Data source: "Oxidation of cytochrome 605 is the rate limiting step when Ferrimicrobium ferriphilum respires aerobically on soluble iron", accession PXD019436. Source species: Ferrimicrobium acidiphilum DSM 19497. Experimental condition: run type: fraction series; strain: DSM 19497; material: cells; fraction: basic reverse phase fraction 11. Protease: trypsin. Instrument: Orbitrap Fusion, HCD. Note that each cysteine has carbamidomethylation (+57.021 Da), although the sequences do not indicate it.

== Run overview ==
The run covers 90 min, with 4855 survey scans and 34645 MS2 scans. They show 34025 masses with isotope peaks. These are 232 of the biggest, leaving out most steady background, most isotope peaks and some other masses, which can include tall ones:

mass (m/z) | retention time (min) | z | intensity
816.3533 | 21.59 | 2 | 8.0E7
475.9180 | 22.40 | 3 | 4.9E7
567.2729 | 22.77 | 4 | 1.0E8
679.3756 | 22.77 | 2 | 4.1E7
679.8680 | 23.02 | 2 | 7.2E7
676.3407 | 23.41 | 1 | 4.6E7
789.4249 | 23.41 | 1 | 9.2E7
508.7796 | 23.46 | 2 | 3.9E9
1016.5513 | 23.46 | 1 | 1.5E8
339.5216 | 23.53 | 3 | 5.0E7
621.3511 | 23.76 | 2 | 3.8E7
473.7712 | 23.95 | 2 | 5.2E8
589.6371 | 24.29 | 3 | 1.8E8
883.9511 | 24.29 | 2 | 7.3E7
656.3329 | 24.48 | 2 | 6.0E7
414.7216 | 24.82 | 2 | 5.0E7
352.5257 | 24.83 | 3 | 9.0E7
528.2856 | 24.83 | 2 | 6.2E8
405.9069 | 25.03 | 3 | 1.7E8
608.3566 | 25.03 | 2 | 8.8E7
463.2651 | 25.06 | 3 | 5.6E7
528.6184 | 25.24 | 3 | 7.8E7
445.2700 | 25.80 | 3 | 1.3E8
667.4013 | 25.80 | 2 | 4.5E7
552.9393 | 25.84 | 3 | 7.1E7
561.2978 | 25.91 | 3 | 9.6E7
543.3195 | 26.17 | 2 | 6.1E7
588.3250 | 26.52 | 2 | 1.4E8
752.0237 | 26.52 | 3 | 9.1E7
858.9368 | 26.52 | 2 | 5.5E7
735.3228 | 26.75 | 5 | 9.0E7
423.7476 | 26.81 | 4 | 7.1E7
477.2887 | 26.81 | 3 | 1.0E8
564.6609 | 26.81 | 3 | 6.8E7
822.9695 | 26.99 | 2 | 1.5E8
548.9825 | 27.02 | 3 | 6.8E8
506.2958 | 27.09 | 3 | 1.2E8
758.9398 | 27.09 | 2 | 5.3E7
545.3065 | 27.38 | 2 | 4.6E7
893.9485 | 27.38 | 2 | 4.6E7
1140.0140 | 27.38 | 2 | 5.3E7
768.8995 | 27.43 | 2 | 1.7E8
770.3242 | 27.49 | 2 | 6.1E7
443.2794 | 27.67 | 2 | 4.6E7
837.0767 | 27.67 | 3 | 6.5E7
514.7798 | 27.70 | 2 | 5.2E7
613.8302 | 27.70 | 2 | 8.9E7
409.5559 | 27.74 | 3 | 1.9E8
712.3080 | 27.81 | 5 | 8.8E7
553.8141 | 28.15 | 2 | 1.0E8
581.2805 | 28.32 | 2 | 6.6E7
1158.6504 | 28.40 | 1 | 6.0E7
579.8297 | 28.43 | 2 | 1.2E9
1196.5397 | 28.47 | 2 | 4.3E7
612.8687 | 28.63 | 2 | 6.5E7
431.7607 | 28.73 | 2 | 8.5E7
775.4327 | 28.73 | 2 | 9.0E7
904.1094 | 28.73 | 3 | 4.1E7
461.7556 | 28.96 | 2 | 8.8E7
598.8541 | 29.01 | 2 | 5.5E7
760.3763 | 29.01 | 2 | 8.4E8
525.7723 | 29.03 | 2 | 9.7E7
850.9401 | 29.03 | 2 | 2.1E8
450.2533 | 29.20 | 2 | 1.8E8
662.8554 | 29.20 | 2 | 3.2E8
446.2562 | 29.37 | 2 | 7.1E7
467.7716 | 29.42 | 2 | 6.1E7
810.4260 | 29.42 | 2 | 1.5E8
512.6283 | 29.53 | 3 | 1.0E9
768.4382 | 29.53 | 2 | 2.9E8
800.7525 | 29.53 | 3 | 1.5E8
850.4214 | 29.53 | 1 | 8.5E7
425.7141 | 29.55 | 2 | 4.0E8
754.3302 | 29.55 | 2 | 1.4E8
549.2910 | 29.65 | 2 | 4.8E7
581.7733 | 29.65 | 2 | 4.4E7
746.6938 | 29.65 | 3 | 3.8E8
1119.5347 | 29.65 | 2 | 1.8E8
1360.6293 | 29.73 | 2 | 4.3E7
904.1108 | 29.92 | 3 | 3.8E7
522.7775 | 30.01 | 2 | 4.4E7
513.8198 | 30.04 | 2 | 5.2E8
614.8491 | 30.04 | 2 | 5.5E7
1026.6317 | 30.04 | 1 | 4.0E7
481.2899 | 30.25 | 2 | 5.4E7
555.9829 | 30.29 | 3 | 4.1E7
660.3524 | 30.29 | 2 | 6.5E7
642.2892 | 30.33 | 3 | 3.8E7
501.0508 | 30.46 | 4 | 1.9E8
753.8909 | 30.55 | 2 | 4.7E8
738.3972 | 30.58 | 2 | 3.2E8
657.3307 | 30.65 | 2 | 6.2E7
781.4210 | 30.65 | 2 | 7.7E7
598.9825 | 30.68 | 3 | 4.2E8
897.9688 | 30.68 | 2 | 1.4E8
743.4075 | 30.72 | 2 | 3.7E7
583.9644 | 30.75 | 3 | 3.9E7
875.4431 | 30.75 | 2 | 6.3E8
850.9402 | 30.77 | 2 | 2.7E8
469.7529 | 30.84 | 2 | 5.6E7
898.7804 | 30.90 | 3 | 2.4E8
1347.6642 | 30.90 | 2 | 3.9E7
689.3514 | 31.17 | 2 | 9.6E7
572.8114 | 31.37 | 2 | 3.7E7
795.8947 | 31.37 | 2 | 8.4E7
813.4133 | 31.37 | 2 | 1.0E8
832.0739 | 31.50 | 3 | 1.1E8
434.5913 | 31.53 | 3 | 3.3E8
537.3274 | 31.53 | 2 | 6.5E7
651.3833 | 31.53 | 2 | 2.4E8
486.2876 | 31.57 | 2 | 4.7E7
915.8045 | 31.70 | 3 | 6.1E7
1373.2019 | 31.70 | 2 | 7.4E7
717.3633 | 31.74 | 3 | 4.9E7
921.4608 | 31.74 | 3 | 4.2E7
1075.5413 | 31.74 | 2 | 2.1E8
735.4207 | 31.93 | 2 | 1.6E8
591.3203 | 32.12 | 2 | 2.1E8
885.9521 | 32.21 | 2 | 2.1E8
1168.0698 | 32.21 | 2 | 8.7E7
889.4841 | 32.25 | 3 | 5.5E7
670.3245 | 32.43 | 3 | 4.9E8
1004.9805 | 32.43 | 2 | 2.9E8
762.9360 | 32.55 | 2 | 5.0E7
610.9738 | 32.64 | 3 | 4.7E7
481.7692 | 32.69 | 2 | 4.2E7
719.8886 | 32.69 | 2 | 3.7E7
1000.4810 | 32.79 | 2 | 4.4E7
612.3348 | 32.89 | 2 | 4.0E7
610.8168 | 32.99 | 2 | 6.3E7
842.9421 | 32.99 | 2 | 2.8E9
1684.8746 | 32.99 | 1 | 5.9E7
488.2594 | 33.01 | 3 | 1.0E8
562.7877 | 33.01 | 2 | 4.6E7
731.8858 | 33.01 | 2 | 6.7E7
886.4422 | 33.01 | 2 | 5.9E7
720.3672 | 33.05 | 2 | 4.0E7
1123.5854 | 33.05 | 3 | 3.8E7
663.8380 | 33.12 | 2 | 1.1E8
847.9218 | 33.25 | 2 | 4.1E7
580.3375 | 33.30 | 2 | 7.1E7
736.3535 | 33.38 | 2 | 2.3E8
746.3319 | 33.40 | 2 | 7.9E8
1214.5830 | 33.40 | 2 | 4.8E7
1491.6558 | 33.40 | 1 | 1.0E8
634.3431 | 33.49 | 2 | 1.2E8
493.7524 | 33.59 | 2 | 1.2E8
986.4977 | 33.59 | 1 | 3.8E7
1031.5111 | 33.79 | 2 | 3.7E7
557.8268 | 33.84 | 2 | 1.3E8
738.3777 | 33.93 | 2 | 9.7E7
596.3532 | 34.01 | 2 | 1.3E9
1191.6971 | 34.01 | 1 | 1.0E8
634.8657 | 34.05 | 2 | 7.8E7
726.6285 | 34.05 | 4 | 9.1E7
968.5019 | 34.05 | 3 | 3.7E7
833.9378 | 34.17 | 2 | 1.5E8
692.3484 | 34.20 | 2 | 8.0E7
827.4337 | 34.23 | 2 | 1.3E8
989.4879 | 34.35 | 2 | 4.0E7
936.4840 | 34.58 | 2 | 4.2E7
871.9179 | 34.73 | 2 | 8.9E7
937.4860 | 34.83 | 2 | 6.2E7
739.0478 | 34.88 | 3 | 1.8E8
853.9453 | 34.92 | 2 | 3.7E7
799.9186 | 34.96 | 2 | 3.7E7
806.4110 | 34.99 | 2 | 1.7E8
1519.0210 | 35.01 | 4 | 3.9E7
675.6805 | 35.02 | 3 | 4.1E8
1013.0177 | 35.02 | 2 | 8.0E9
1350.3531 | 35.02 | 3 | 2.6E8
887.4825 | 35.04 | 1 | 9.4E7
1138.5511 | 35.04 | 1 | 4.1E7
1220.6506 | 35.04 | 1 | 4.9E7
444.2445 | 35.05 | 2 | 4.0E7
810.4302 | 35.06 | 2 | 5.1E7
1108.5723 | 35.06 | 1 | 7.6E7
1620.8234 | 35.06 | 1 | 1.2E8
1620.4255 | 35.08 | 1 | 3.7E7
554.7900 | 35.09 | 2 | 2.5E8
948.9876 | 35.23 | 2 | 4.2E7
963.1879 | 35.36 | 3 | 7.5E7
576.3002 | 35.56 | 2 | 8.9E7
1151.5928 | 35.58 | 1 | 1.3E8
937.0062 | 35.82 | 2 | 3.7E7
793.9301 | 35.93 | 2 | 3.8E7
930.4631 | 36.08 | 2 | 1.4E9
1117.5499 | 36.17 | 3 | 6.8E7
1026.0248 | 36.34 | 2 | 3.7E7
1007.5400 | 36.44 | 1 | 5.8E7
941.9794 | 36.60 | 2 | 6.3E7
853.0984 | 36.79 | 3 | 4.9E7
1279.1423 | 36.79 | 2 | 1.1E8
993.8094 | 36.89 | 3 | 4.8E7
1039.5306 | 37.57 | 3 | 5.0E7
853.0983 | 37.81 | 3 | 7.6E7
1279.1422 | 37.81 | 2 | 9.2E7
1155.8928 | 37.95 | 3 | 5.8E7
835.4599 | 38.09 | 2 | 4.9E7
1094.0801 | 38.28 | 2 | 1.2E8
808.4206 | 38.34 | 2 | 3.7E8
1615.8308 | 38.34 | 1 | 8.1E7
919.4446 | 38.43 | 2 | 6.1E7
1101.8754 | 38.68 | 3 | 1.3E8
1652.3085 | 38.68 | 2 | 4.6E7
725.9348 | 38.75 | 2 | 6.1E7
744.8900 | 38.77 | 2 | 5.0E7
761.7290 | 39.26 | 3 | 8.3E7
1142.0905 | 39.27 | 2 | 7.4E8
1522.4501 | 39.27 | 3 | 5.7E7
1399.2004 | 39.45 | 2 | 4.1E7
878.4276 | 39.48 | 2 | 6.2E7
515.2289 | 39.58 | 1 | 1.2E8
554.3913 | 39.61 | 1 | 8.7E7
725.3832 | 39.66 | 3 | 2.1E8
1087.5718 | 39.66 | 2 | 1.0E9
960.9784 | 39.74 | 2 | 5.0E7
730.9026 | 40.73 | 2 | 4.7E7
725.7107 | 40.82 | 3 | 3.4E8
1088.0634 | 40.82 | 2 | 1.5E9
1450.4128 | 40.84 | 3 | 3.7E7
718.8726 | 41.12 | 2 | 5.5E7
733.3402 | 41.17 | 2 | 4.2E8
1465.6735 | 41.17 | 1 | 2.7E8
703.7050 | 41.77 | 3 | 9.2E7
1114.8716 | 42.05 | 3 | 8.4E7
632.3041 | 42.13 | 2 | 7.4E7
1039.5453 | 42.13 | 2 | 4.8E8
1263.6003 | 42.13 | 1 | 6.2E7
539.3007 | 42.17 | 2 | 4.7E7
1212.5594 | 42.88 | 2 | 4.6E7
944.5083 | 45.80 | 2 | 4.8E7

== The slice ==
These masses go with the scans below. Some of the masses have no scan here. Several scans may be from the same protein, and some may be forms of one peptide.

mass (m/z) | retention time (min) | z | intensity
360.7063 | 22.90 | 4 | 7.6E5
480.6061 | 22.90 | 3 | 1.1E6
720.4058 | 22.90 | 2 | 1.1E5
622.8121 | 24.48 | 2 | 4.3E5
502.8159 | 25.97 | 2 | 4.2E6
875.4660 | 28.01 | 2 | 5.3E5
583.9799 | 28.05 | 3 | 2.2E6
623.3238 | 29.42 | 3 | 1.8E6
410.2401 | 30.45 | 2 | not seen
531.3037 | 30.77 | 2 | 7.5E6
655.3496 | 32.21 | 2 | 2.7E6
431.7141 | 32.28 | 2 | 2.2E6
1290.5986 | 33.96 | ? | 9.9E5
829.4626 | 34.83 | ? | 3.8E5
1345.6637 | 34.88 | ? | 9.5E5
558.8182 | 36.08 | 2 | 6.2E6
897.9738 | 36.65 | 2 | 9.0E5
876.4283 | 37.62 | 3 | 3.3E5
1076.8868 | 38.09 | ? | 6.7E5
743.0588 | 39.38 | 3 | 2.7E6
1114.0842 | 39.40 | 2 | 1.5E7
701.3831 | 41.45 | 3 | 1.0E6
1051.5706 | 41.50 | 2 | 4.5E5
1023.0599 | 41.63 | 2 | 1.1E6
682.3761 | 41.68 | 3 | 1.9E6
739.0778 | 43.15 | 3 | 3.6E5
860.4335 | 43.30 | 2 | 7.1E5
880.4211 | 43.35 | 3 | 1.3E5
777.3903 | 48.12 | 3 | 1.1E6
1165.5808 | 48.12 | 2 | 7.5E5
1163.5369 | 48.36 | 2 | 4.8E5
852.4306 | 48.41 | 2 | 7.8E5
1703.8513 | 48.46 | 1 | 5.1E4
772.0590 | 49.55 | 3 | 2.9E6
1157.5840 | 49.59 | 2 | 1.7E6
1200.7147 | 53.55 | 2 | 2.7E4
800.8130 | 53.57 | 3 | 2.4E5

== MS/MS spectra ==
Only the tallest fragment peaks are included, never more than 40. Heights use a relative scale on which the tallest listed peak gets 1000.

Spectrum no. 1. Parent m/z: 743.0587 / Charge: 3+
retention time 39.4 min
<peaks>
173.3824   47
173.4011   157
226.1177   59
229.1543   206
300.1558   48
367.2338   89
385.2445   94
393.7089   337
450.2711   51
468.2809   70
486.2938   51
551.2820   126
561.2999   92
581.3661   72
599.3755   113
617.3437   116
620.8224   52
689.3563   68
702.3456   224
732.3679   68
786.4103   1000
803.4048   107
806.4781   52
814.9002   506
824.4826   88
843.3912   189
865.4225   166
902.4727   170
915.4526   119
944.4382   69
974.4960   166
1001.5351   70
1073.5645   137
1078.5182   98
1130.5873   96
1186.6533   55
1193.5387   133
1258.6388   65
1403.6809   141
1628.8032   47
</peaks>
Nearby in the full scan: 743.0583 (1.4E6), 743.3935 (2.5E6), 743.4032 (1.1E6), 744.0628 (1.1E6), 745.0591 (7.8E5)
Fragment ions:
- 561.2999: y5
- 689.3563: y6
- 786.4103: y7
- 393.7089: y7(2+)
- 915.4526: y8
- 1078.5182: y9
- 1193.5387: y10
- 1403.6809: y12
- 702.3456: y12(2+)
- 1628.8032: y15
- 814.9002: y15(2+)
- 865.4225: y16(2+)
- 385.2445: b4
- 599.3755: b6
- 824.4826: b9
- 367.2338: b4-18
- 581.3661: b6-18
- 806.4781: b9-18
- 226.1177: internal PQ
- 300.1558: internal ELG
- 551.2820: internal PGAPLD
Likeliest peptide: AISLLTPGAPLDYEPQSELGR, 99%

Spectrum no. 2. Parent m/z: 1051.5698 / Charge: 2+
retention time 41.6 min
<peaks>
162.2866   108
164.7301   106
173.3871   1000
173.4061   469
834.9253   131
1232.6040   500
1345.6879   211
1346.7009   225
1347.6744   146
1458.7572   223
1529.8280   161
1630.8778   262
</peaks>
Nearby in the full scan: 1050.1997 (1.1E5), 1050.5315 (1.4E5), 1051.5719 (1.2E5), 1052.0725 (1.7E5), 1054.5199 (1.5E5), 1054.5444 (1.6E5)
Fragment ions:
- 1232.6040: y11
- 1345.6879: y12
- 1458.7572: y13
- 1630.8778: y15
- 1529.8280: b15
- 1346.7009: y12 13C
Likeliest peptide: GSLTLTALLSEAEKDEIVGR, 90%

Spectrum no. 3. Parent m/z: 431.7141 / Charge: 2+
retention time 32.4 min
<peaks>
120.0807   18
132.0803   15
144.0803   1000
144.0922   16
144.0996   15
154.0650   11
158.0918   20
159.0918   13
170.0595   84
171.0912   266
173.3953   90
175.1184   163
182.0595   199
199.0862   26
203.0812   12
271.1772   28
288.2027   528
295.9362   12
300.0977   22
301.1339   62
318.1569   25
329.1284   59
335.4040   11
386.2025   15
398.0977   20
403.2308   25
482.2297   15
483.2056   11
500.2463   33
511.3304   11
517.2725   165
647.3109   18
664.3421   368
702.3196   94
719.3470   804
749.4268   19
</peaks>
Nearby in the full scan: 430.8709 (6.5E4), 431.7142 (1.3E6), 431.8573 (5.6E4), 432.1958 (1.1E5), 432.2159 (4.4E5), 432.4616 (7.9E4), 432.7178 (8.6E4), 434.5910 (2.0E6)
Fragment ions: no assignments
Likeliest peptide: unidentified

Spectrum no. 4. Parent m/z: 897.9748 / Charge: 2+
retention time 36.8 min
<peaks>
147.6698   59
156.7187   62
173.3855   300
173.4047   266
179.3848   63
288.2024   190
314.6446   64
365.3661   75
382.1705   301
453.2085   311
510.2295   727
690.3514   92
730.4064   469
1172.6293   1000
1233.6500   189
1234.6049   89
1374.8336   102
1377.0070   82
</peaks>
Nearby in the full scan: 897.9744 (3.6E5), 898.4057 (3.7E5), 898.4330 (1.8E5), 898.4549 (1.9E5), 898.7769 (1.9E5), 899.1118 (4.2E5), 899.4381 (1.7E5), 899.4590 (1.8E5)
Fragment ions:
- 730.4064: y7
- 1172.6293: y11
- 382.1705: b5
- 453.2085: b6
- 510.2295: b7
Likeliest peptide: (pyro)-QAAAGAGIPMTIPATTVNK, 90%

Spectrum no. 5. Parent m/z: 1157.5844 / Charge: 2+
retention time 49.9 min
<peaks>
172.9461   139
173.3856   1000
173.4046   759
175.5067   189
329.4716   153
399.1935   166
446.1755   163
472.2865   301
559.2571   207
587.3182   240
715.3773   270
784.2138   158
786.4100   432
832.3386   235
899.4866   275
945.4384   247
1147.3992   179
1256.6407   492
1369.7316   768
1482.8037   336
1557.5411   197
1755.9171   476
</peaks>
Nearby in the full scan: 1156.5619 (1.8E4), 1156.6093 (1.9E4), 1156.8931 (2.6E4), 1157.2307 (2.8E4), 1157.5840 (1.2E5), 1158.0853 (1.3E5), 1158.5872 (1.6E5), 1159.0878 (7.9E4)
Fragment ions:
- 472.2865: y4
- 587.3182: y5
- 715.3773: y6
- 786.4100: y7
- 899.4866: y8
- 1256.6407: y11
- 1369.7316: y12
- 1482.8037: y13
- 1755.9171: y16
- 446.1755: b4
- 559.2571: b5
- 832.3386: b8
- 945.4384: b9
Likeliest peptide: MADQISDAILDEILAQDPISR, 99%

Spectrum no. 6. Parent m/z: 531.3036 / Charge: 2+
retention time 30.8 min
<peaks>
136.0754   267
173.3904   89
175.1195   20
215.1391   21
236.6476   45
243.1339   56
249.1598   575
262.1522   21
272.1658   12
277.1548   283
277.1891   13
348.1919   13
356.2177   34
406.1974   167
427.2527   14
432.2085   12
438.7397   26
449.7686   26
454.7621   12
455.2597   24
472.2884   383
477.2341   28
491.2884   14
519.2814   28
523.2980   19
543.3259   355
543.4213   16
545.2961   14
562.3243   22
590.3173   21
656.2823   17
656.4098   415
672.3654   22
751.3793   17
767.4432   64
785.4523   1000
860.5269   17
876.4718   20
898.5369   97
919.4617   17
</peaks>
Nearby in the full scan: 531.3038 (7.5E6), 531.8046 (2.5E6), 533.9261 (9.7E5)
Fragment ions:
- 175.1195: y1
- 262.1522: y2
- 472.2884: y4
- 236.6476: y4(2+)
- 543.3259: y5
- 272.1658: y5(2+)
- 656.4098: y6
- 785.4523: y7
- 898.5369: y8
- 449.7686: y8(2+)
- 277.1548: b2
- 406.1974: b3
- 519.2814: b4
- 590.3173: b5
- 455.2597: y4-17
- 767.4432: y7-18
- 249.1598: a2
- 491.2884: a4
- 562.3243: a5
- 215.1391: internal LQ(deam)-28
- 243.1339: internal LQ(deam)
- 356.2177: internal LQ(deam)L
- 427.2527: internal LQ(deam)LA
- 136.0754: Imm-Y
Likeliest peptide: YLQ(deam)LAPISR, 99%

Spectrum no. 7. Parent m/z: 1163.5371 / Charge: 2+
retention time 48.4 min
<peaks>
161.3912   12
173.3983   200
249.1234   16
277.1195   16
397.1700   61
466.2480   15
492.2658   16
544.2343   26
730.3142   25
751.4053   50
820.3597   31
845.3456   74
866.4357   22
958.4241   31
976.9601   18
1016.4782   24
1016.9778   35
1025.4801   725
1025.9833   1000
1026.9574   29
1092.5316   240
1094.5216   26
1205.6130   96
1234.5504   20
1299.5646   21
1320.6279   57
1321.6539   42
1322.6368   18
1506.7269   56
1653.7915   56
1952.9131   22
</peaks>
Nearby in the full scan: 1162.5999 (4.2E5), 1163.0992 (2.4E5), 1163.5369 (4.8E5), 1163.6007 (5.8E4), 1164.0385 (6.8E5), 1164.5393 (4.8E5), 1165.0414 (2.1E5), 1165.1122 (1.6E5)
Fragment ions:
- 751.4053: y6
- 866.4357: y7
- 1092.5316: y9
- 1205.6130: y10
- 1320.6279: y11
- 1506.7269: y12
- 1653.7915: y13
- 1952.9131: y16
- 976.9601: y16(2+)
- 1025.4801: y17(2+)
- 277.1195: b2
- 820.3597: b7
- 1234.5504: b10
- 1016.4782: y17-18(2+)
- 1016.9778: y17-17(2+)
- 249.1234: a2
- 397.1700: internal PPSD
- 1025.9833: y17(2+) 13C
Likeliest peptide: FEPPSDFWDLPEDFISTQR, 99%

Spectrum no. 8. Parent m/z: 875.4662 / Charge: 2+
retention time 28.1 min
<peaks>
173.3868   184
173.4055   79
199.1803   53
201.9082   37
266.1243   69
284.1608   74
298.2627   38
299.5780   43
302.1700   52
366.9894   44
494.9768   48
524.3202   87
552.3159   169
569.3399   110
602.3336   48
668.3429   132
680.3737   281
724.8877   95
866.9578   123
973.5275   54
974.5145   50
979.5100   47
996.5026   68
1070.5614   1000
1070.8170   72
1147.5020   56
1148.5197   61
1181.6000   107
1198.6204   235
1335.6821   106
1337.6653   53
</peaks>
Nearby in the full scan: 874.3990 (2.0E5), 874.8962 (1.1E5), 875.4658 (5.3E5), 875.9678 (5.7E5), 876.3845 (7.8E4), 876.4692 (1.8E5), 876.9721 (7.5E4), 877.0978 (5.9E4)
Fragment ions:
- 1070.5614: y10
- 1198.6204: y11
- 1335.6821: y12
- 668.3429: y12(2+)
- 724.8877: y13(2+)
- 302.1700: b3
- 552.3159: b5
- 680.3737: b6
- 1181.6000: y11-17
- 284.1608: b3-18
- 524.3202: a5
- 866.9578: parent-17(2+)
- 266.1243: internal HQ
Likeliest peptide: TSLLHQPSNAINDALR, 90%

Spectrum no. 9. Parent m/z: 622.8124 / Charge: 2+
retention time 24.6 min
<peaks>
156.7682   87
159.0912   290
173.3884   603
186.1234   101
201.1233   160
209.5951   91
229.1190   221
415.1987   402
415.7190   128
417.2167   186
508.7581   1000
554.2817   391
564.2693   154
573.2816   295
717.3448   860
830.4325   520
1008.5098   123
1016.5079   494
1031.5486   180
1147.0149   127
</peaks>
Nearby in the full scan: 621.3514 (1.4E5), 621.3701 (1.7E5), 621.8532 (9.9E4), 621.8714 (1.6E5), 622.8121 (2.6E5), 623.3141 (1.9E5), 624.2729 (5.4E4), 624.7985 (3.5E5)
Fragment ions:
- 554.2817: y5
- 717.3448: y6
- 830.4325: y7
- 415.7190: y7(2+)
- 1016.5079: y8
- 508.7581: y8(2+)
- 573.2816: y9(2+)
- 229.1190: b2
- 415.1987: b3
- 564.2693: y9-18(2+)
- 201.1233: a2
- 159.0912: Imm-W
Likeliest peptide: VEWLYHNGAR, 99%

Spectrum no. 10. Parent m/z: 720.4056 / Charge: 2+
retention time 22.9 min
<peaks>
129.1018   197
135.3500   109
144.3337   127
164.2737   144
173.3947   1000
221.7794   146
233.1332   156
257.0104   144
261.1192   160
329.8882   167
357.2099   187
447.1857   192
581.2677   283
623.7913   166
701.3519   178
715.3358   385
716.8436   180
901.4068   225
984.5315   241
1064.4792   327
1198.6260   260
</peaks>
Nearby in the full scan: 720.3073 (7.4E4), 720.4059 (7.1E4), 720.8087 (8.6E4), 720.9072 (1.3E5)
Fragment ions:
- 701.3519: y6
- 984.5315: y9
- 1198.6260: y11
- 357.2099: b3
- 129.1018: y1-18
Likeliest peptide: LKDVAVLCHGLSK, 90%

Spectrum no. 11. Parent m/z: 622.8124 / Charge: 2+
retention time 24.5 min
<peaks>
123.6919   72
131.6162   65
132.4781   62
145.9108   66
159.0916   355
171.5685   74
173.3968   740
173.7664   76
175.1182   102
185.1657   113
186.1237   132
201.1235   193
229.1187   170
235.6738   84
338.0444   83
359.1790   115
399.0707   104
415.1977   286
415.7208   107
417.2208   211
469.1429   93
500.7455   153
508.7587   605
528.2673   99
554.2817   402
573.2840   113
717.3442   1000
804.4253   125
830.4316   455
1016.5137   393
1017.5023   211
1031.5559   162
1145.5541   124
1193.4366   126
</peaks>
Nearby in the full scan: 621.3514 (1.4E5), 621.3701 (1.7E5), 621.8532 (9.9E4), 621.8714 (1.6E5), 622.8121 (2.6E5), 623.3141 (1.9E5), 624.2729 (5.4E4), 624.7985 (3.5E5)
Same precursor as scan 9 and at about the same time. Shared peaks include scan 9's b3, y5, y6, y7, y7(2+), y8, y8(2+) and y9(2+).
Fragment ions:
- 175.1182: y1
- 417.2208: y4
- 554.2817: y5
- 717.3442: y6
- 359.1790: y6(2+)
- 830.4316: y7
- 415.7208: y7(2+)
- 1016.5137: y8
- 508.7587: y8(2+)
- 1145.5541: y9
- 573.2840: y9(2+)
- 229.1187: b2
- 415.1977: b3
- 201.1235: a2
- 159.0916: Imm-W
Likeliest peptide: VEWLYHNGAR, 99%

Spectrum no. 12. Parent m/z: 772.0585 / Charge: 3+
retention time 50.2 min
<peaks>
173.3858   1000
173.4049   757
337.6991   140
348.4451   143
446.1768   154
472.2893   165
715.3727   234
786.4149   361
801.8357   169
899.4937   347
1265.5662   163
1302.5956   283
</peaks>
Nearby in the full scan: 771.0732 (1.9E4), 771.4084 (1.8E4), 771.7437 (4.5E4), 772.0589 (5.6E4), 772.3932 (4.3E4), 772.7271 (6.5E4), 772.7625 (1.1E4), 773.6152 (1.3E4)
The same neutral mass as scan 5, in a different charge state and at about the same time. The peaks in common include scan 5's b4, y4, y6, y7 and y8.
Fragment ions:
- 472.2893: y4
- 715.3727: y6
- 786.4149: y7
- 899.4937: y8
- 446.1768: b4
- 1302.5956: b12
Likeliest peptide: MADQISDAILDEILAQDPISR, 90%

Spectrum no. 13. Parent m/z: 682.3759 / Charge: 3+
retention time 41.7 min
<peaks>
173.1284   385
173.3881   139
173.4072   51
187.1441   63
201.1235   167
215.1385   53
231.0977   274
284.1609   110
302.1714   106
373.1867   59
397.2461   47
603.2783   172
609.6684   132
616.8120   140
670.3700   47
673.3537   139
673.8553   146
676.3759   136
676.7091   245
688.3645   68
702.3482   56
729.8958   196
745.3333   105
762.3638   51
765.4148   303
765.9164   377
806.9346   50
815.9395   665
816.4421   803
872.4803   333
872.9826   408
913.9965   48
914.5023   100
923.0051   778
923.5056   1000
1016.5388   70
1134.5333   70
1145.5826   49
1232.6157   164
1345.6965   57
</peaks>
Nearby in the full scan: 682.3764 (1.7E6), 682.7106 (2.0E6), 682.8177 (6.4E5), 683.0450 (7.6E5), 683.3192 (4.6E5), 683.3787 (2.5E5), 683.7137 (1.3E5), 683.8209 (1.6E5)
Fragment ions:
- 688.3645: y6
- 1016.5388: y9
- 1145.5826: y10
- 1232.6157: y11
- 616.8120: y11(2+)
- 1345.6965: y12
- 673.3537: y12(2+)
- 729.8958: y13(2+)
- 765.4148: y14(2+)
- 815.9395: y15(2+)
- 872.4803: y16(2+)
- 923.0051: y17(2+)
- 201.1235: b2
- 302.1714: b3
- 806.9346: y15-18(2+)
- 913.9965: y17-18(2+)
- 284.1609: b3-18
- 397.2461: b4-18
- 173.1284: a2
- 676.3759: parent-18(3+)
- 676.7091: parent-17(3+)
- 187.1441: internal LT-28
- 215.1385: internal LT
- 673.8553: y12(2+) 13C
- 765.9164: y14(2+) 13C
- 816.4421: y15(2+) 13C
- 872.9826: y16(2+) 13C
- 914.5023: y17-18(2+) 13C
- 923.5056: y17(2+) 13C
Likeliest peptide: SLTLTALLSEAEKDEIVGR, 99%

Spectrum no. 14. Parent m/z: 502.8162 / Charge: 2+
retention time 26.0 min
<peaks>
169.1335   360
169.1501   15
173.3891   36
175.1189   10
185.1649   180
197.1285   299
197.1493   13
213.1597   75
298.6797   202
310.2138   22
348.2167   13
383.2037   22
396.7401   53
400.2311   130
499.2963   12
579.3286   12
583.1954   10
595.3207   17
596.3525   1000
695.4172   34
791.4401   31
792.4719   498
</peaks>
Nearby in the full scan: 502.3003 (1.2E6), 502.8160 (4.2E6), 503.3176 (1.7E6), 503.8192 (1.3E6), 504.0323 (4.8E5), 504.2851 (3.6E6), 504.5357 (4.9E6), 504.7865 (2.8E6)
Fragment ions:
- 175.1189: y1
- 400.2311: y3
- 499.2963: y4
- 596.3525: y5
- 298.6797: y5(2+)
- 695.4172: y6
- 348.2167: y6(2+)
- 792.4719: y7
- 396.7401: y7(2+)
- 213.1597: b2
- 310.2138: b3
- 383.2037: y3-17
- 579.3286: y5-17
- 185.1649: a2
- 169.1335: internal VP-28
- 197.1285: internal VP
Likeliest peptide: IVPVPVPQR, 99%

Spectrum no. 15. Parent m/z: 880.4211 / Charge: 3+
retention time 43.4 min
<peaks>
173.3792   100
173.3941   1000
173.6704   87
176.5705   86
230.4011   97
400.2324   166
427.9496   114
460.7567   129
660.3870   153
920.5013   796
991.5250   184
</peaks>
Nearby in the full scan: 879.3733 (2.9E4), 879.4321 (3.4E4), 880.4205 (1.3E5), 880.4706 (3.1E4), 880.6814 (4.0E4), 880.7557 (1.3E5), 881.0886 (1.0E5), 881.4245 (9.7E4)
Fragment ions:
- 400.2324: y4
- 660.3870: y6
- 920.5013: y8
- 460.7567: y8(2+)
- 991.5250: y9
Likeliest peptide: AGEADIVVAGGMESMTQ(deam)APYFLPGAR, 60%

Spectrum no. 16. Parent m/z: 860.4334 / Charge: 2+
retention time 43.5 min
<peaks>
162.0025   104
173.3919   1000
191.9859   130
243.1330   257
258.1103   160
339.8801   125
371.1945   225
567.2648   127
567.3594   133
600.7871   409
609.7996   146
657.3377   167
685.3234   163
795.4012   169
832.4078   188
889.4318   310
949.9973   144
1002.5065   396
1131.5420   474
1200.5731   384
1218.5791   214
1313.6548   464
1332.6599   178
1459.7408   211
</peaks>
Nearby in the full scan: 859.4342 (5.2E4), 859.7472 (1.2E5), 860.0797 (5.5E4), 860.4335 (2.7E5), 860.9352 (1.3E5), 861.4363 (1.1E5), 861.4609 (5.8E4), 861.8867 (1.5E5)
Fragment ions:
- 685.3234: b6
- 832.4078: b7
- 889.4318: b8
- 1002.5065: b9
- 1131.5420: b10
- 1218.5791: b11
- 609.7996: b11(2+)
- 1459.7408: b13
- 243.1330: y2-18
- 371.1945: y3-18
- 1200.5731: b11-18
- 600.7871: b11-18(2+)
- 1313.6548: b12-18
- 657.3377: b12-18(2+)
- 258.1103: internal QE
Likeliest peptide: TLHDAFFGIESIQEI, 99%

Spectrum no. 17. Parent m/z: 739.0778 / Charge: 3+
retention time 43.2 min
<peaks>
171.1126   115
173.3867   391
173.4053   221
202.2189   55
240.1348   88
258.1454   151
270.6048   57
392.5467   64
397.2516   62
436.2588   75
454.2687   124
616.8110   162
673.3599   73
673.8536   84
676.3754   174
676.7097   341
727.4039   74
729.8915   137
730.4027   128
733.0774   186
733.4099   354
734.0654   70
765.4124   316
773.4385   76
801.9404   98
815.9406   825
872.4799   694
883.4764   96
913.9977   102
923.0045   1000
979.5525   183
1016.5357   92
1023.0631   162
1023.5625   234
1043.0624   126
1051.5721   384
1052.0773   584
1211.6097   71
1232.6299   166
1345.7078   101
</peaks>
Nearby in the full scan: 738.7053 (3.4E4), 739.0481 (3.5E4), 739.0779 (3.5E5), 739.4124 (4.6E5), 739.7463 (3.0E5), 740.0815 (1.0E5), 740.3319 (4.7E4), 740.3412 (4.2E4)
Compared with scan 13, this peptide measures about 170.11 Da heavier. Shared peaks include scan 13's y11(2+), y12, y12(2+), y13(2+), y14(2+), y15(2+), y16(2+) and y17(2+).
Fragment ions:
- 1016.5357: y9
- 1232.6299: y11
- 616.8110: y11(2+)
- 1345.7078: y12
- 673.3599: y12(2+)
- 729.8915: y13(2+)
- 765.4124: y14(2+)
- 815.9406: y15(2+)
- 872.4799: y16(2+)
- 923.0045: y17(2+)
- 979.5525: y18(2+)
- 1023.0631: y19(2+)
- 1051.5721: y20(2+)
- 171.1126: b2
- 258.1454: b3
- 913.9977: y17-18(2+)
- 1043.0624: y20-17(2+)
- 240.1348: b3-18
- 454.2687: b5-18
- 733.0774: parent-18(3+)
- 733.4099: parent-17(3+)
- 1023.5625: y19(2+) 13C
- 1052.0773: y20(2+) 13C
Likeliest peptide: LGSLTLTALLSEAEKDEIVGR, 99%

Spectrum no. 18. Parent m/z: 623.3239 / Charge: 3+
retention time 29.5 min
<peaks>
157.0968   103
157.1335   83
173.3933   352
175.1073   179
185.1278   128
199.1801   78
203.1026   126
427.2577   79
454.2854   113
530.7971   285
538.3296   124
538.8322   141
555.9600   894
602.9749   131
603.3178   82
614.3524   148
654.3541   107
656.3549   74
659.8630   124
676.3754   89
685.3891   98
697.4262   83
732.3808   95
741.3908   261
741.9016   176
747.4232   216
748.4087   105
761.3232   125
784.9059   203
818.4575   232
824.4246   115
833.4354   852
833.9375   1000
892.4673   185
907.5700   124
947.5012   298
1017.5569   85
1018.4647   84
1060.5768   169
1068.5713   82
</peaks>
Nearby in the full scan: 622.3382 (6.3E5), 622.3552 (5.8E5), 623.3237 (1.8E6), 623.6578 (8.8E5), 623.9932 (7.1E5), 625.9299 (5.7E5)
Fragment ions:
- 654.3541: y6
- 659.8630: y12(2+)
- 741.3908: y13(2+)
- 784.9059: y14(2+)
- 833.4354: y15(2+)
- 555.9600: y15(3+)
- 203.1026: b2
- 732.3808: y13-18(2+)
- 824.4246: y15-18(2+)
- 175.1073: a2
- 833.9375: y15(2+) 13C
Likeliest peptide: TTPSYSILDHVHLAEGK, 90%

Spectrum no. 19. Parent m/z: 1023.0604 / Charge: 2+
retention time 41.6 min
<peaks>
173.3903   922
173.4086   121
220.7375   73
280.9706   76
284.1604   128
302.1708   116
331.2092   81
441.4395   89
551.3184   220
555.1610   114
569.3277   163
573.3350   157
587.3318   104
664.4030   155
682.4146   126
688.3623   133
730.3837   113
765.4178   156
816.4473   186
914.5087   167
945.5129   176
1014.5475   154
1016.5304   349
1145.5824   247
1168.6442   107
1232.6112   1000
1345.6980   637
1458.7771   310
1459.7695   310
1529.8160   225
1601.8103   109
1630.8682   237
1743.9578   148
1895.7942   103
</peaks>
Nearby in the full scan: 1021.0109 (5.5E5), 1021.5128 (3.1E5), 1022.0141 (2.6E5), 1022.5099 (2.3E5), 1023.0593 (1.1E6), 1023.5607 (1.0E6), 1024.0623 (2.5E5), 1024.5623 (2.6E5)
The same neutral mass as scan 13, in a different charge state and at about the same time. Shared peaks include scan 13's b3, y6, y9, y10, y11, y12 and y14(2+).
Fragment ions:
- 331.2092: y3
- 573.3350: y5
- 688.3623: y6
- 816.4473: y7
- 945.5129: y8
- 1016.5304: y9
- 1145.5824: y10
- 1232.6112: y11
- 1345.6980: y12
- 1458.7771: y13
- 1529.8160: y14
- 765.4178: y14(2+)
- 1630.8682: y15
- 1743.9578: y16
- 302.1708: b3
- 587.3318: b6
- 1601.8103: b15
- 284.1604: b3-18
- 569.3277: b6-18
- 682.4146: b7-18
- 1014.5475: parent-17(2+)
- 1459.7695: y13 13C
Likeliest peptide: SLTLTALLSEAEKDEIVGR, 99%

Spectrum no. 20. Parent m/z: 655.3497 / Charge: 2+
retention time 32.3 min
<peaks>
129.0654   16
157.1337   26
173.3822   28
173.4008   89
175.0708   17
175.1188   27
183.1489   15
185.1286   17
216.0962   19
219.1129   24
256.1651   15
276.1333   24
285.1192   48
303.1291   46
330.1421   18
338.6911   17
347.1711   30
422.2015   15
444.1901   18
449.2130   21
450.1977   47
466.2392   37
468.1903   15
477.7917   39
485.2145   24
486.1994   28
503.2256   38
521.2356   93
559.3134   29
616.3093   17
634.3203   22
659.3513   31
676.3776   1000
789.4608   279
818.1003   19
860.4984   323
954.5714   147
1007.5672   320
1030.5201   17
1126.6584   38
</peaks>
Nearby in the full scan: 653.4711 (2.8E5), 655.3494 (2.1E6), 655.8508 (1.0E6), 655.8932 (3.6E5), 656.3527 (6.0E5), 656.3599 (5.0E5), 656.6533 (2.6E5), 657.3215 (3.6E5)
Fragment ions:
- 175.1188: y1
- 466.2392: y3
- 676.3776: y5
- 338.6911: y5(2+)
- 789.4608: y6
- 860.4984: y7
- 1007.5672: y8
- 175.0708: b2
- 303.1291: b3
- 450.1977: b4
- 521.2356: b5
- 634.3203: b6
- 449.2130: y3-17
- 659.3513: y5-17
- 285.1192: b3-18
- 503.2256: b5-18
- 616.3093: b6-18
- 422.2015: a4
- 157.1337: internal AI-28
- 185.1286: internal AI
- 216.0962: internal SQ
- 219.1129: internal FA
- 276.1333: internal QF
- 347.1711: internal QFA
Likeliest peptide: SSQFAIPIYQR, 99%

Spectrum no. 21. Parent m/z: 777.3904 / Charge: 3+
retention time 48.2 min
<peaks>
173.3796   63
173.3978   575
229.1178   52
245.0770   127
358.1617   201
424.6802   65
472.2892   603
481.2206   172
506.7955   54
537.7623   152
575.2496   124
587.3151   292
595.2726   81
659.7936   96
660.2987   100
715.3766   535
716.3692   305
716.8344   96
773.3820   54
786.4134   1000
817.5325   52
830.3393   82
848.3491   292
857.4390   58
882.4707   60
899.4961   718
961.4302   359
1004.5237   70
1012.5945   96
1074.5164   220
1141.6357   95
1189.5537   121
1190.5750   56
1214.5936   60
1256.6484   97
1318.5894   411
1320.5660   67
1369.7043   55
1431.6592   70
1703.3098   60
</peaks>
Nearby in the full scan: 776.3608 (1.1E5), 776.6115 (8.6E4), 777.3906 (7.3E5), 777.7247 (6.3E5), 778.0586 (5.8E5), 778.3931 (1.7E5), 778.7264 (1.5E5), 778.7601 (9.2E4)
Against scan 5, the neutral mass is about 16.00 Da heavier. Recurring here: scan 5's y4, y5, y6, y7, y8 and y11. Moved by the same mass: scan 5's b5 to 575.2496, b8 to 848.3491, b9 to 961.4302.
Fragment ions:
- 472.2892: y4
- 587.3151: y5
- 715.3766: y6
- 786.4134: y7
- 899.4961: y8
- 1012.5945: y9
- 506.7955: y9(2+)
- 1141.6357: y10
- 1256.6484: y11
- 575.2496: b5
- 848.3491: b8
- 961.4302: b9
- 1074.5164: b10
- 1189.5537: b11
- 1318.5894: b12
- 1431.6592: b13
- 882.4707: y8-17
- 830.3393: b8-18
- 229.1178: internal LD
- 245.0770: internal DE
- 358.1617: internal LDE
Likeliest peptide: M(ox)ADQISDAILDEILAQDPISR, 99%

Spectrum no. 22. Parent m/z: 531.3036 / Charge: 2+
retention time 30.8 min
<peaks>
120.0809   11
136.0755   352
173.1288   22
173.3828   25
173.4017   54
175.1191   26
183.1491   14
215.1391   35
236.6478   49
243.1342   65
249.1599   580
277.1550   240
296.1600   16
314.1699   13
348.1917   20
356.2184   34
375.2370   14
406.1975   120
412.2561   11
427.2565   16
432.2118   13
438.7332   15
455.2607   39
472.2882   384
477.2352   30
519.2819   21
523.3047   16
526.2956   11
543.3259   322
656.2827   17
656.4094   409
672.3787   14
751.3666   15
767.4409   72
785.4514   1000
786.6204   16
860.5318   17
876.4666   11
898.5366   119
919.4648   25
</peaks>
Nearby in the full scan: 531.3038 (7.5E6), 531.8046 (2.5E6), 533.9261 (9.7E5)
Same precursor as scan 6 and at about the same time. Shared peaks include scan 6's b4, y1, y4, y4(2+), y5, y6, y7 and y8.
Fragment ions:
- 175.1191: y1
- 375.2370: y3
- 472.2882: y4
- 236.6478: y4(2+)
- 543.3259: y5
- 656.4094: y6
- 785.4514: y7
- 898.5366: y8
- 277.1550: b2
- 406.1975: b3
- 519.2819: b4
- 455.2607: y4-17
- 526.2956: y5-17
- 767.4409: y7-18
- 249.1599: a2
- 215.1391: internal LQ(deam)-28
- 243.1342: internal LQ(deam)
- 314.1699: internal Q(deam)LA
- 356.2184: internal LQ(deam)L
- 427.2565: internal LQ(deam)LA
- 136.0755: Imm-Y
Likeliest peptide: YLQ(deam)LAPISR, 99%

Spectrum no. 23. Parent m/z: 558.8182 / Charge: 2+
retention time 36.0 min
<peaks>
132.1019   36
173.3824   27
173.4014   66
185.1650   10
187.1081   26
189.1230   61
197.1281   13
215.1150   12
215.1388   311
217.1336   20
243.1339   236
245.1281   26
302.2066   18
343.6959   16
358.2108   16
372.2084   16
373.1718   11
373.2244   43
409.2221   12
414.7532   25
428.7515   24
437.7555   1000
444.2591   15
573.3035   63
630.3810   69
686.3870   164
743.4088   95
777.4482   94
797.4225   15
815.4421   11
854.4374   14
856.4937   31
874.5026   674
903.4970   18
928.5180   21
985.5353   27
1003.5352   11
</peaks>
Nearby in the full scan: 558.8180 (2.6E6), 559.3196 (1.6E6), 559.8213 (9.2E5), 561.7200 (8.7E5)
Fragment ions:
- 132.1019: y1
- 189.1230: y2
- 302.2066: y3
- 630.3810: y6
- 777.4482: y7
- 874.5026: y8
- 437.7555: y8(2+)
- 243.1339: b2
- 686.3870: b6
- 343.6959: b6(2+)
- 928.5180: b8
- 985.5353: b9
- 856.4937: y8-18
- 428.7515: y8-18(2+)
- 797.4225: b7-18
- 215.1388: a2
- 217.1336: internal PF-28
- 245.1281: internal PF
- 373.2244: internal PFK
- 444.2591: internal PFKA
- 573.3035: internal PFKAE
Likeliest peptide: LEPFKAELGL, 99%

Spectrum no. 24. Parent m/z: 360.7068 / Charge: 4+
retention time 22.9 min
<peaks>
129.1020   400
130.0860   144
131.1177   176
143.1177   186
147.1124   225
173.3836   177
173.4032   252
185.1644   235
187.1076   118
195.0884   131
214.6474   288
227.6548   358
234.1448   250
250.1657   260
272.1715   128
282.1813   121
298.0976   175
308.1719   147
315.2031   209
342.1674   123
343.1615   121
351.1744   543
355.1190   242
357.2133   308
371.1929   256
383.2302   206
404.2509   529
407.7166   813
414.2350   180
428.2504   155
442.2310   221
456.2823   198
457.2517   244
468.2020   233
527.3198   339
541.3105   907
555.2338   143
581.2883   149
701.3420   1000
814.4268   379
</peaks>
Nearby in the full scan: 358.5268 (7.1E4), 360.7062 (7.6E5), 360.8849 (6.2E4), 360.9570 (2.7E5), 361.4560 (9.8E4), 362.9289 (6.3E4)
Fragment ions:
- 147.1124: y1
- 234.1448: y2
- 404.2509: y4
- 541.3105: y5
- 701.3420: y6
- 351.1744: y6(2+)
- 814.4268: y7
- 407.7166: y7(2+)
- 457.2517: y8(2+)
- 357.2133: b3
- 456.2823: b4
- 527.3198: b5
- 129.1020: y1-18
- 130.0860: y1-17
- 342.1674: y6-18(2+)
- 195.0884: internal HG
- 298.0976: internal CH
- 308.1719: internal HGL
- 355.1190: internal CHG
- 414.2350: internal KDVA
- 468.2020: internal LCHG
Likeliest peptide: LKDVAVLCHGLSK, 99%

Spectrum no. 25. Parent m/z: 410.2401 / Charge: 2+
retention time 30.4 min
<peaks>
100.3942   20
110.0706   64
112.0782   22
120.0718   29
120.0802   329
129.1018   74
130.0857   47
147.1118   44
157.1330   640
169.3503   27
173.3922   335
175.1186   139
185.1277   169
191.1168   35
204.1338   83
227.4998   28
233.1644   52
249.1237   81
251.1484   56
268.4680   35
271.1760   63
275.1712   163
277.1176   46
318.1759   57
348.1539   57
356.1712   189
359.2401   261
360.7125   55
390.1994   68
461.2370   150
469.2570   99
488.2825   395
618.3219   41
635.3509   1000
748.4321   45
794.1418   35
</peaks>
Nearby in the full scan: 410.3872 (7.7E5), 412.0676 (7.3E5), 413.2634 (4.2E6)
Fragment ions:
- 175.1186: y1
- 359.2401: y3
- 488.2825: y4
- 635.3509: y5
- 318.1759: y5(2+)
- 748.4321: y6
- 185.1277: b2
- 461.2370: b4
- 271.1760: y2-17
- 618.3219: y5-17
- 157.1330: a2
- 249.1237: internal FE-28
- 277.1176: internal FE
- 348.1539: internal FEA
- 390.1994: internal LFE
- 120.0802: Imm-F
Likeliest peptide: ALFEALR, 98%

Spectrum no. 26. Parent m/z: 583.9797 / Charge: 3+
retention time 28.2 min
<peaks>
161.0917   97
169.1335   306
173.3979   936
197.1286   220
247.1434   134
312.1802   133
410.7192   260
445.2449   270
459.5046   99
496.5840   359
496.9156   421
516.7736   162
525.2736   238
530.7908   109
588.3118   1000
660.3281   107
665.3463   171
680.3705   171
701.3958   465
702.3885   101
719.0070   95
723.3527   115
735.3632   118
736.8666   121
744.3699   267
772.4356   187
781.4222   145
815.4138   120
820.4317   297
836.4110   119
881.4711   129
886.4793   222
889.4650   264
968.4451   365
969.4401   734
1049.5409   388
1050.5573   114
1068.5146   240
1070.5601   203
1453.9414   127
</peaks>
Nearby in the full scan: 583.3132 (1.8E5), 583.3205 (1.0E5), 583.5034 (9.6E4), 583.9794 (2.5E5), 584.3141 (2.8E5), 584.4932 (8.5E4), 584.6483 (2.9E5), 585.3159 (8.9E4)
Fragment ions:
- 588.3118: y5
- 701.3958: y6
- 772.4356: y7
- 886.4793: y8
- 1070.5601: y10
- 781.4222: y14(2+)
- 680.3705: b6
- 1049.5409: b10
- 525.2736: b10(2+)
- 723.3527: b14-17(2+)
- 161.0917: a2
Likeliest peptide: TSLLHQPSNAINDALR, 90%

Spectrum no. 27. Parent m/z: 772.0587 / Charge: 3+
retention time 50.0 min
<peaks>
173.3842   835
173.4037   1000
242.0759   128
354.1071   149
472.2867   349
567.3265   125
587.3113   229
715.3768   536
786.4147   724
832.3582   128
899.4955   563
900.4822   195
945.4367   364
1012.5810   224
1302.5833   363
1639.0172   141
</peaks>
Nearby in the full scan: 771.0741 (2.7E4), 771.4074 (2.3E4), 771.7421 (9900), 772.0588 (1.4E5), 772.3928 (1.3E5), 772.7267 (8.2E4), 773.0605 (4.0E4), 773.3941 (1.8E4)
The same neutral mass as scan 5, at another charge and at about the same time. The peaks in common include scan 5's b8, b9, y4, y5, y6, y7 and y8.
Fragment ions:
- 472.2867: y4
- 587.3113: y5
- 715.3768: y6
- 786.4147: y7
- 899.4955: y8
- 1012.5810: y9
- 832.3582: b8
- 945.4367: b9
- 1302.5833: b12
Likeliest peptide: MADQISDAILDEILAQDPISR, 90%

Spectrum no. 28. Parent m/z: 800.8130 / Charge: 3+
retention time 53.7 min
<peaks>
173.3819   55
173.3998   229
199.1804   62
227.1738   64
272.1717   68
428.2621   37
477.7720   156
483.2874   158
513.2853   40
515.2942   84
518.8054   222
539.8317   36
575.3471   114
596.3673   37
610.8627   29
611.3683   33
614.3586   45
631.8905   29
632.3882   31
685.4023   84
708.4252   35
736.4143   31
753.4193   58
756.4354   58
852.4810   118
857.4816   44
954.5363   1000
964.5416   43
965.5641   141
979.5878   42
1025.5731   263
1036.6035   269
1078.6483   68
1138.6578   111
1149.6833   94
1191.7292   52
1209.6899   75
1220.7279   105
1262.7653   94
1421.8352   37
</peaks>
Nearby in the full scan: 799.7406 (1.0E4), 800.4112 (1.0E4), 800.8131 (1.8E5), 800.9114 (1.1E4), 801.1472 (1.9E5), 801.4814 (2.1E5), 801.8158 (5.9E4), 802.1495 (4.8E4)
Fragment ions:
- 272.1717: y2
- 428.2621: y4
- 515.2942: y5
- 614.3586: y6
- 685.4023: y7
- 756.4354: y8
- 857.4816: y9
- 954.5363: y10
- 477.7720: y10(2+)
- 1025.5731: y11
- 513.2853: y11(2+)
- 1138.6578: y12
- 1209.6899: y13
- 1421.8352: y15
- 227.1738: b2
- 979.5878: b10
- 1078.6483: b11
- 1191.7292: b12
- 1262.7653: b13
- 199.1804: a2
Likeliest peptide: LLPGVTLADVVLAIAPTAAVSGVPR, 99%

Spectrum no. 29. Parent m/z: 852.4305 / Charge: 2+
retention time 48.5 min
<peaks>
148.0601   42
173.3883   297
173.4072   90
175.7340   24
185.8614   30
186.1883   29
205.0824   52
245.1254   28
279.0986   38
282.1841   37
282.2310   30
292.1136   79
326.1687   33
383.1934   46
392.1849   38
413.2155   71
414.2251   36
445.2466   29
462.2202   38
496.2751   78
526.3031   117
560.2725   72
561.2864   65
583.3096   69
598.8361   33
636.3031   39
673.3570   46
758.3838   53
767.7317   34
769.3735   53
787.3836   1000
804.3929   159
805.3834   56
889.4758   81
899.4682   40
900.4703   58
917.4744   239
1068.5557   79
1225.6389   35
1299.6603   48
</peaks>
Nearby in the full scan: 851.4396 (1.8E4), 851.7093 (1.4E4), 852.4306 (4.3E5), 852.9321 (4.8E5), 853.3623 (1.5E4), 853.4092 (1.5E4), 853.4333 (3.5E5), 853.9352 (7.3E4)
Fragment ions:
- 148.0601: y1
- 205.0824: y2
- 292.1136: y3
- 462.2202: y5
- 561.2864: y6
- 787.3836: y8
- 900.4703: y9
- 1068.5557: y11
- 279.0986: b2
- 392.1849: b3
- 636.3031: b5
- 804.3929: b7
- 917.4744: b8
- 1299.6603: b12
- 769.3735: y8-18
- 899.4682: b8-18
- 326.1687: internal DIP
- 383.1934: internal PEVG
- 413.2155: internal PFPA
- 496.2751: internal PEVGI
- 526.3031: internal PFPAI
- 583.3096: internal PEVGIS
Likeliest peptide: YDIPFPAIPEVGISGE, 99%

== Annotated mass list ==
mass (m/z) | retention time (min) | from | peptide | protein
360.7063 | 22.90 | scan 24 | LKDVAVLCHGLSK | DUF262 domain-containing protein (A0A0D8FQI6)
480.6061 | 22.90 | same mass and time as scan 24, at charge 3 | LKDVAVLCHGLSK | DUF262 domain-containing protein (A0A0D8FQI6)
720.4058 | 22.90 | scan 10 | LKDVAVLCHGLSK | DUF262 domain-containing protein (A0A0D8FQI6)
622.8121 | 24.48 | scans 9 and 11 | VEWLYHNGAR | p-aminobenzoate N-oxygenase AurF (A0A0D8FUP8)
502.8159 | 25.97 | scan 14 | IVPVPVPQR | Probable acetyl-CoA acetyltransferase (A0A0D8FTW0)
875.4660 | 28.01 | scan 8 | TSLLHQPSNAINDALR | Probable acetyl-CoA acetyltransferase (A0A0D8FTW0)
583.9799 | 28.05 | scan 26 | TSLLHQPSNAINDALR | Probable acetyl-CoA acetyltransferase (A0A0D8FTW0)
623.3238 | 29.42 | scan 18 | TTPSYSILDHVHLAEGK | DUF262 domain-containing protein (A0A0D8FQI6)
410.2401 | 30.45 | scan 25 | ALFEALR | DUF262 domain-containing protein (A0A0D8FQI6)
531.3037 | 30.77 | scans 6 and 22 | YLQ(deam)LAPISR | Probable acetyl-CoA acetyltransferase (A0A0D8FTW0)
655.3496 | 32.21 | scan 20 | SSQFAIPIYQR | DUF262 domain-containing protein (A0A0D8FQI6)
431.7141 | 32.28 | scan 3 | unknown | -
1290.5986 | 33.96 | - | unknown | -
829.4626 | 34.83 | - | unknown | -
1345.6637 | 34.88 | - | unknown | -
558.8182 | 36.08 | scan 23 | LEPFKAELGL | metK
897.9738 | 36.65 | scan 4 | (pyro)-QAAAGAGIPMTIPATTVNK | Probable acetyl-CoA acetyltransferase (A0A0D8FTW0)
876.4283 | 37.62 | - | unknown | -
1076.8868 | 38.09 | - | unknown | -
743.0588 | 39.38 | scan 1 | AISLLTPGAPLDYEPQSELGR | p-aminobenzoate N-oxygenase AurF (A0A0D8FUP8)
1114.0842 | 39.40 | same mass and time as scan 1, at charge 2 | AISLLTPGAPLDYEPQSELGR | p-aminobenzoate N-oxygenase AurF (A0A0D8FUP8)
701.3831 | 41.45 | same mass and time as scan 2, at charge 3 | GSLTLTALLSEAEKDEIVGR | Integration host factor-like helix-two turn-helix domain-containing protein (A0A0D8FVS0)
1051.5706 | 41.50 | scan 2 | GSLTLTALLSEAEKDEIVGR | Integration host factor-like helix-two turn-helix domain-containing protein (A0A0D8FVS0)
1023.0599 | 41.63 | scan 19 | SLTLTALLSEAEKDEIVGR | Integration host factor-like helix-two turn-helix domain-containing protein (A0A0D8FVS0)
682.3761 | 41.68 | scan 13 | SLTLTALLSEAEKDEIVGR | Integration host factor-like helix-two turn-helix domain-containing protein (A0A0D8FVS0)
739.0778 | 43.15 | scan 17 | LGSLTLTALLSEAEKDEIVGR | Integration host factor-like helix-two turn-helix domain-containing protein (A0A0D8FVS0)
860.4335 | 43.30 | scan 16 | TLHDAFFGIESIQEI | livF4
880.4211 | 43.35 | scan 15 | AGEADIVVAGGMESMTQ(deam)APYFLPGAR (uncertain) | Probable acetyl-CoA acetyltransferase (A0A0D8FTW0), if the peptide is right
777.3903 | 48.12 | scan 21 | M(ox)ADQISDAILDEILAQDPISR | metK
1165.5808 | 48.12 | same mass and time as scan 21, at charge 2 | M(ox)ADQISDAILDEILAQDPISR | metK
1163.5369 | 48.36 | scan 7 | FEPPSDFWDLPEDFISTQR | p-aminobenzoate N-oxygenase AurF (A0A0D8FUP8)
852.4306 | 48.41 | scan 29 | YDIPFPAIPEVGISGE | p-aminobenzoate N-oxygenase AurF (A0A0D8FUP8)
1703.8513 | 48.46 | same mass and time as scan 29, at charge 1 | YDIPFPAIPEVGISGE | p-aminobenzoate N-oxygenase AurF (A0A0D8FUP8)
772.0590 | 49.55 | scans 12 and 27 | MADQISDAILDEILAQDPISR | metK
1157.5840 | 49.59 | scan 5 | MADQISDAILDEILAQDPISR | metK
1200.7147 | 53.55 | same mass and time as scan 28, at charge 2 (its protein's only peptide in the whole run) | LLPGVTLADVVLAIAPTAAVSGVPR | pchA (rests on one peptide)
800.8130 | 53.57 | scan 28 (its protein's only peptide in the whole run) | LLPGVTLADVVLAIAPTAAVSGVPR | pchA (rests on one peptide)

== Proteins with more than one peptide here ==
- Scans 1, 7, 9, 11 and 29: 4 peptides of p-aminobenzoate N-oxygenase AurF (FEAC_14740, A0A0D8FUP8). These scans cover residues 125-145, 151-160, 257-275 and 312-327 of its 341 residues.
- Scans 2, 13, 17 and 19: 3 peptides of Integration host factor-like helix-two turn-helix domain-containing protein (FEAC_19520, A0A0D8FVS0). These scans cover residues 35-55 of its 106 residues.
- Scans 4, 6, 8, 14, 22 and 26: 4 peptides of Probable acetyl-CoA acetyltransferase (FEAC_16510, A0A0D8FTW0). These scans cover residues 68-86, 164-172, 199-207 and 287-302 of its 393 residues. Scan 15 may belong here too.
- Scans 5, 12, 21, 23 and 27: 2 peptides of S-adenosylmethionine synthase (metK, A0A0D8FST6). These scans cover residues 19-39 and 386-395 of its 395 residues.
- Scans 10, 18, 20, 24 and 25: 4 peptides of DUF262 domain-containing protein (FEAC_28740, A0A0D8FQI6). These scans cover residues 15-25, 170-182, 574-590 and 594-600 of its 709 residues.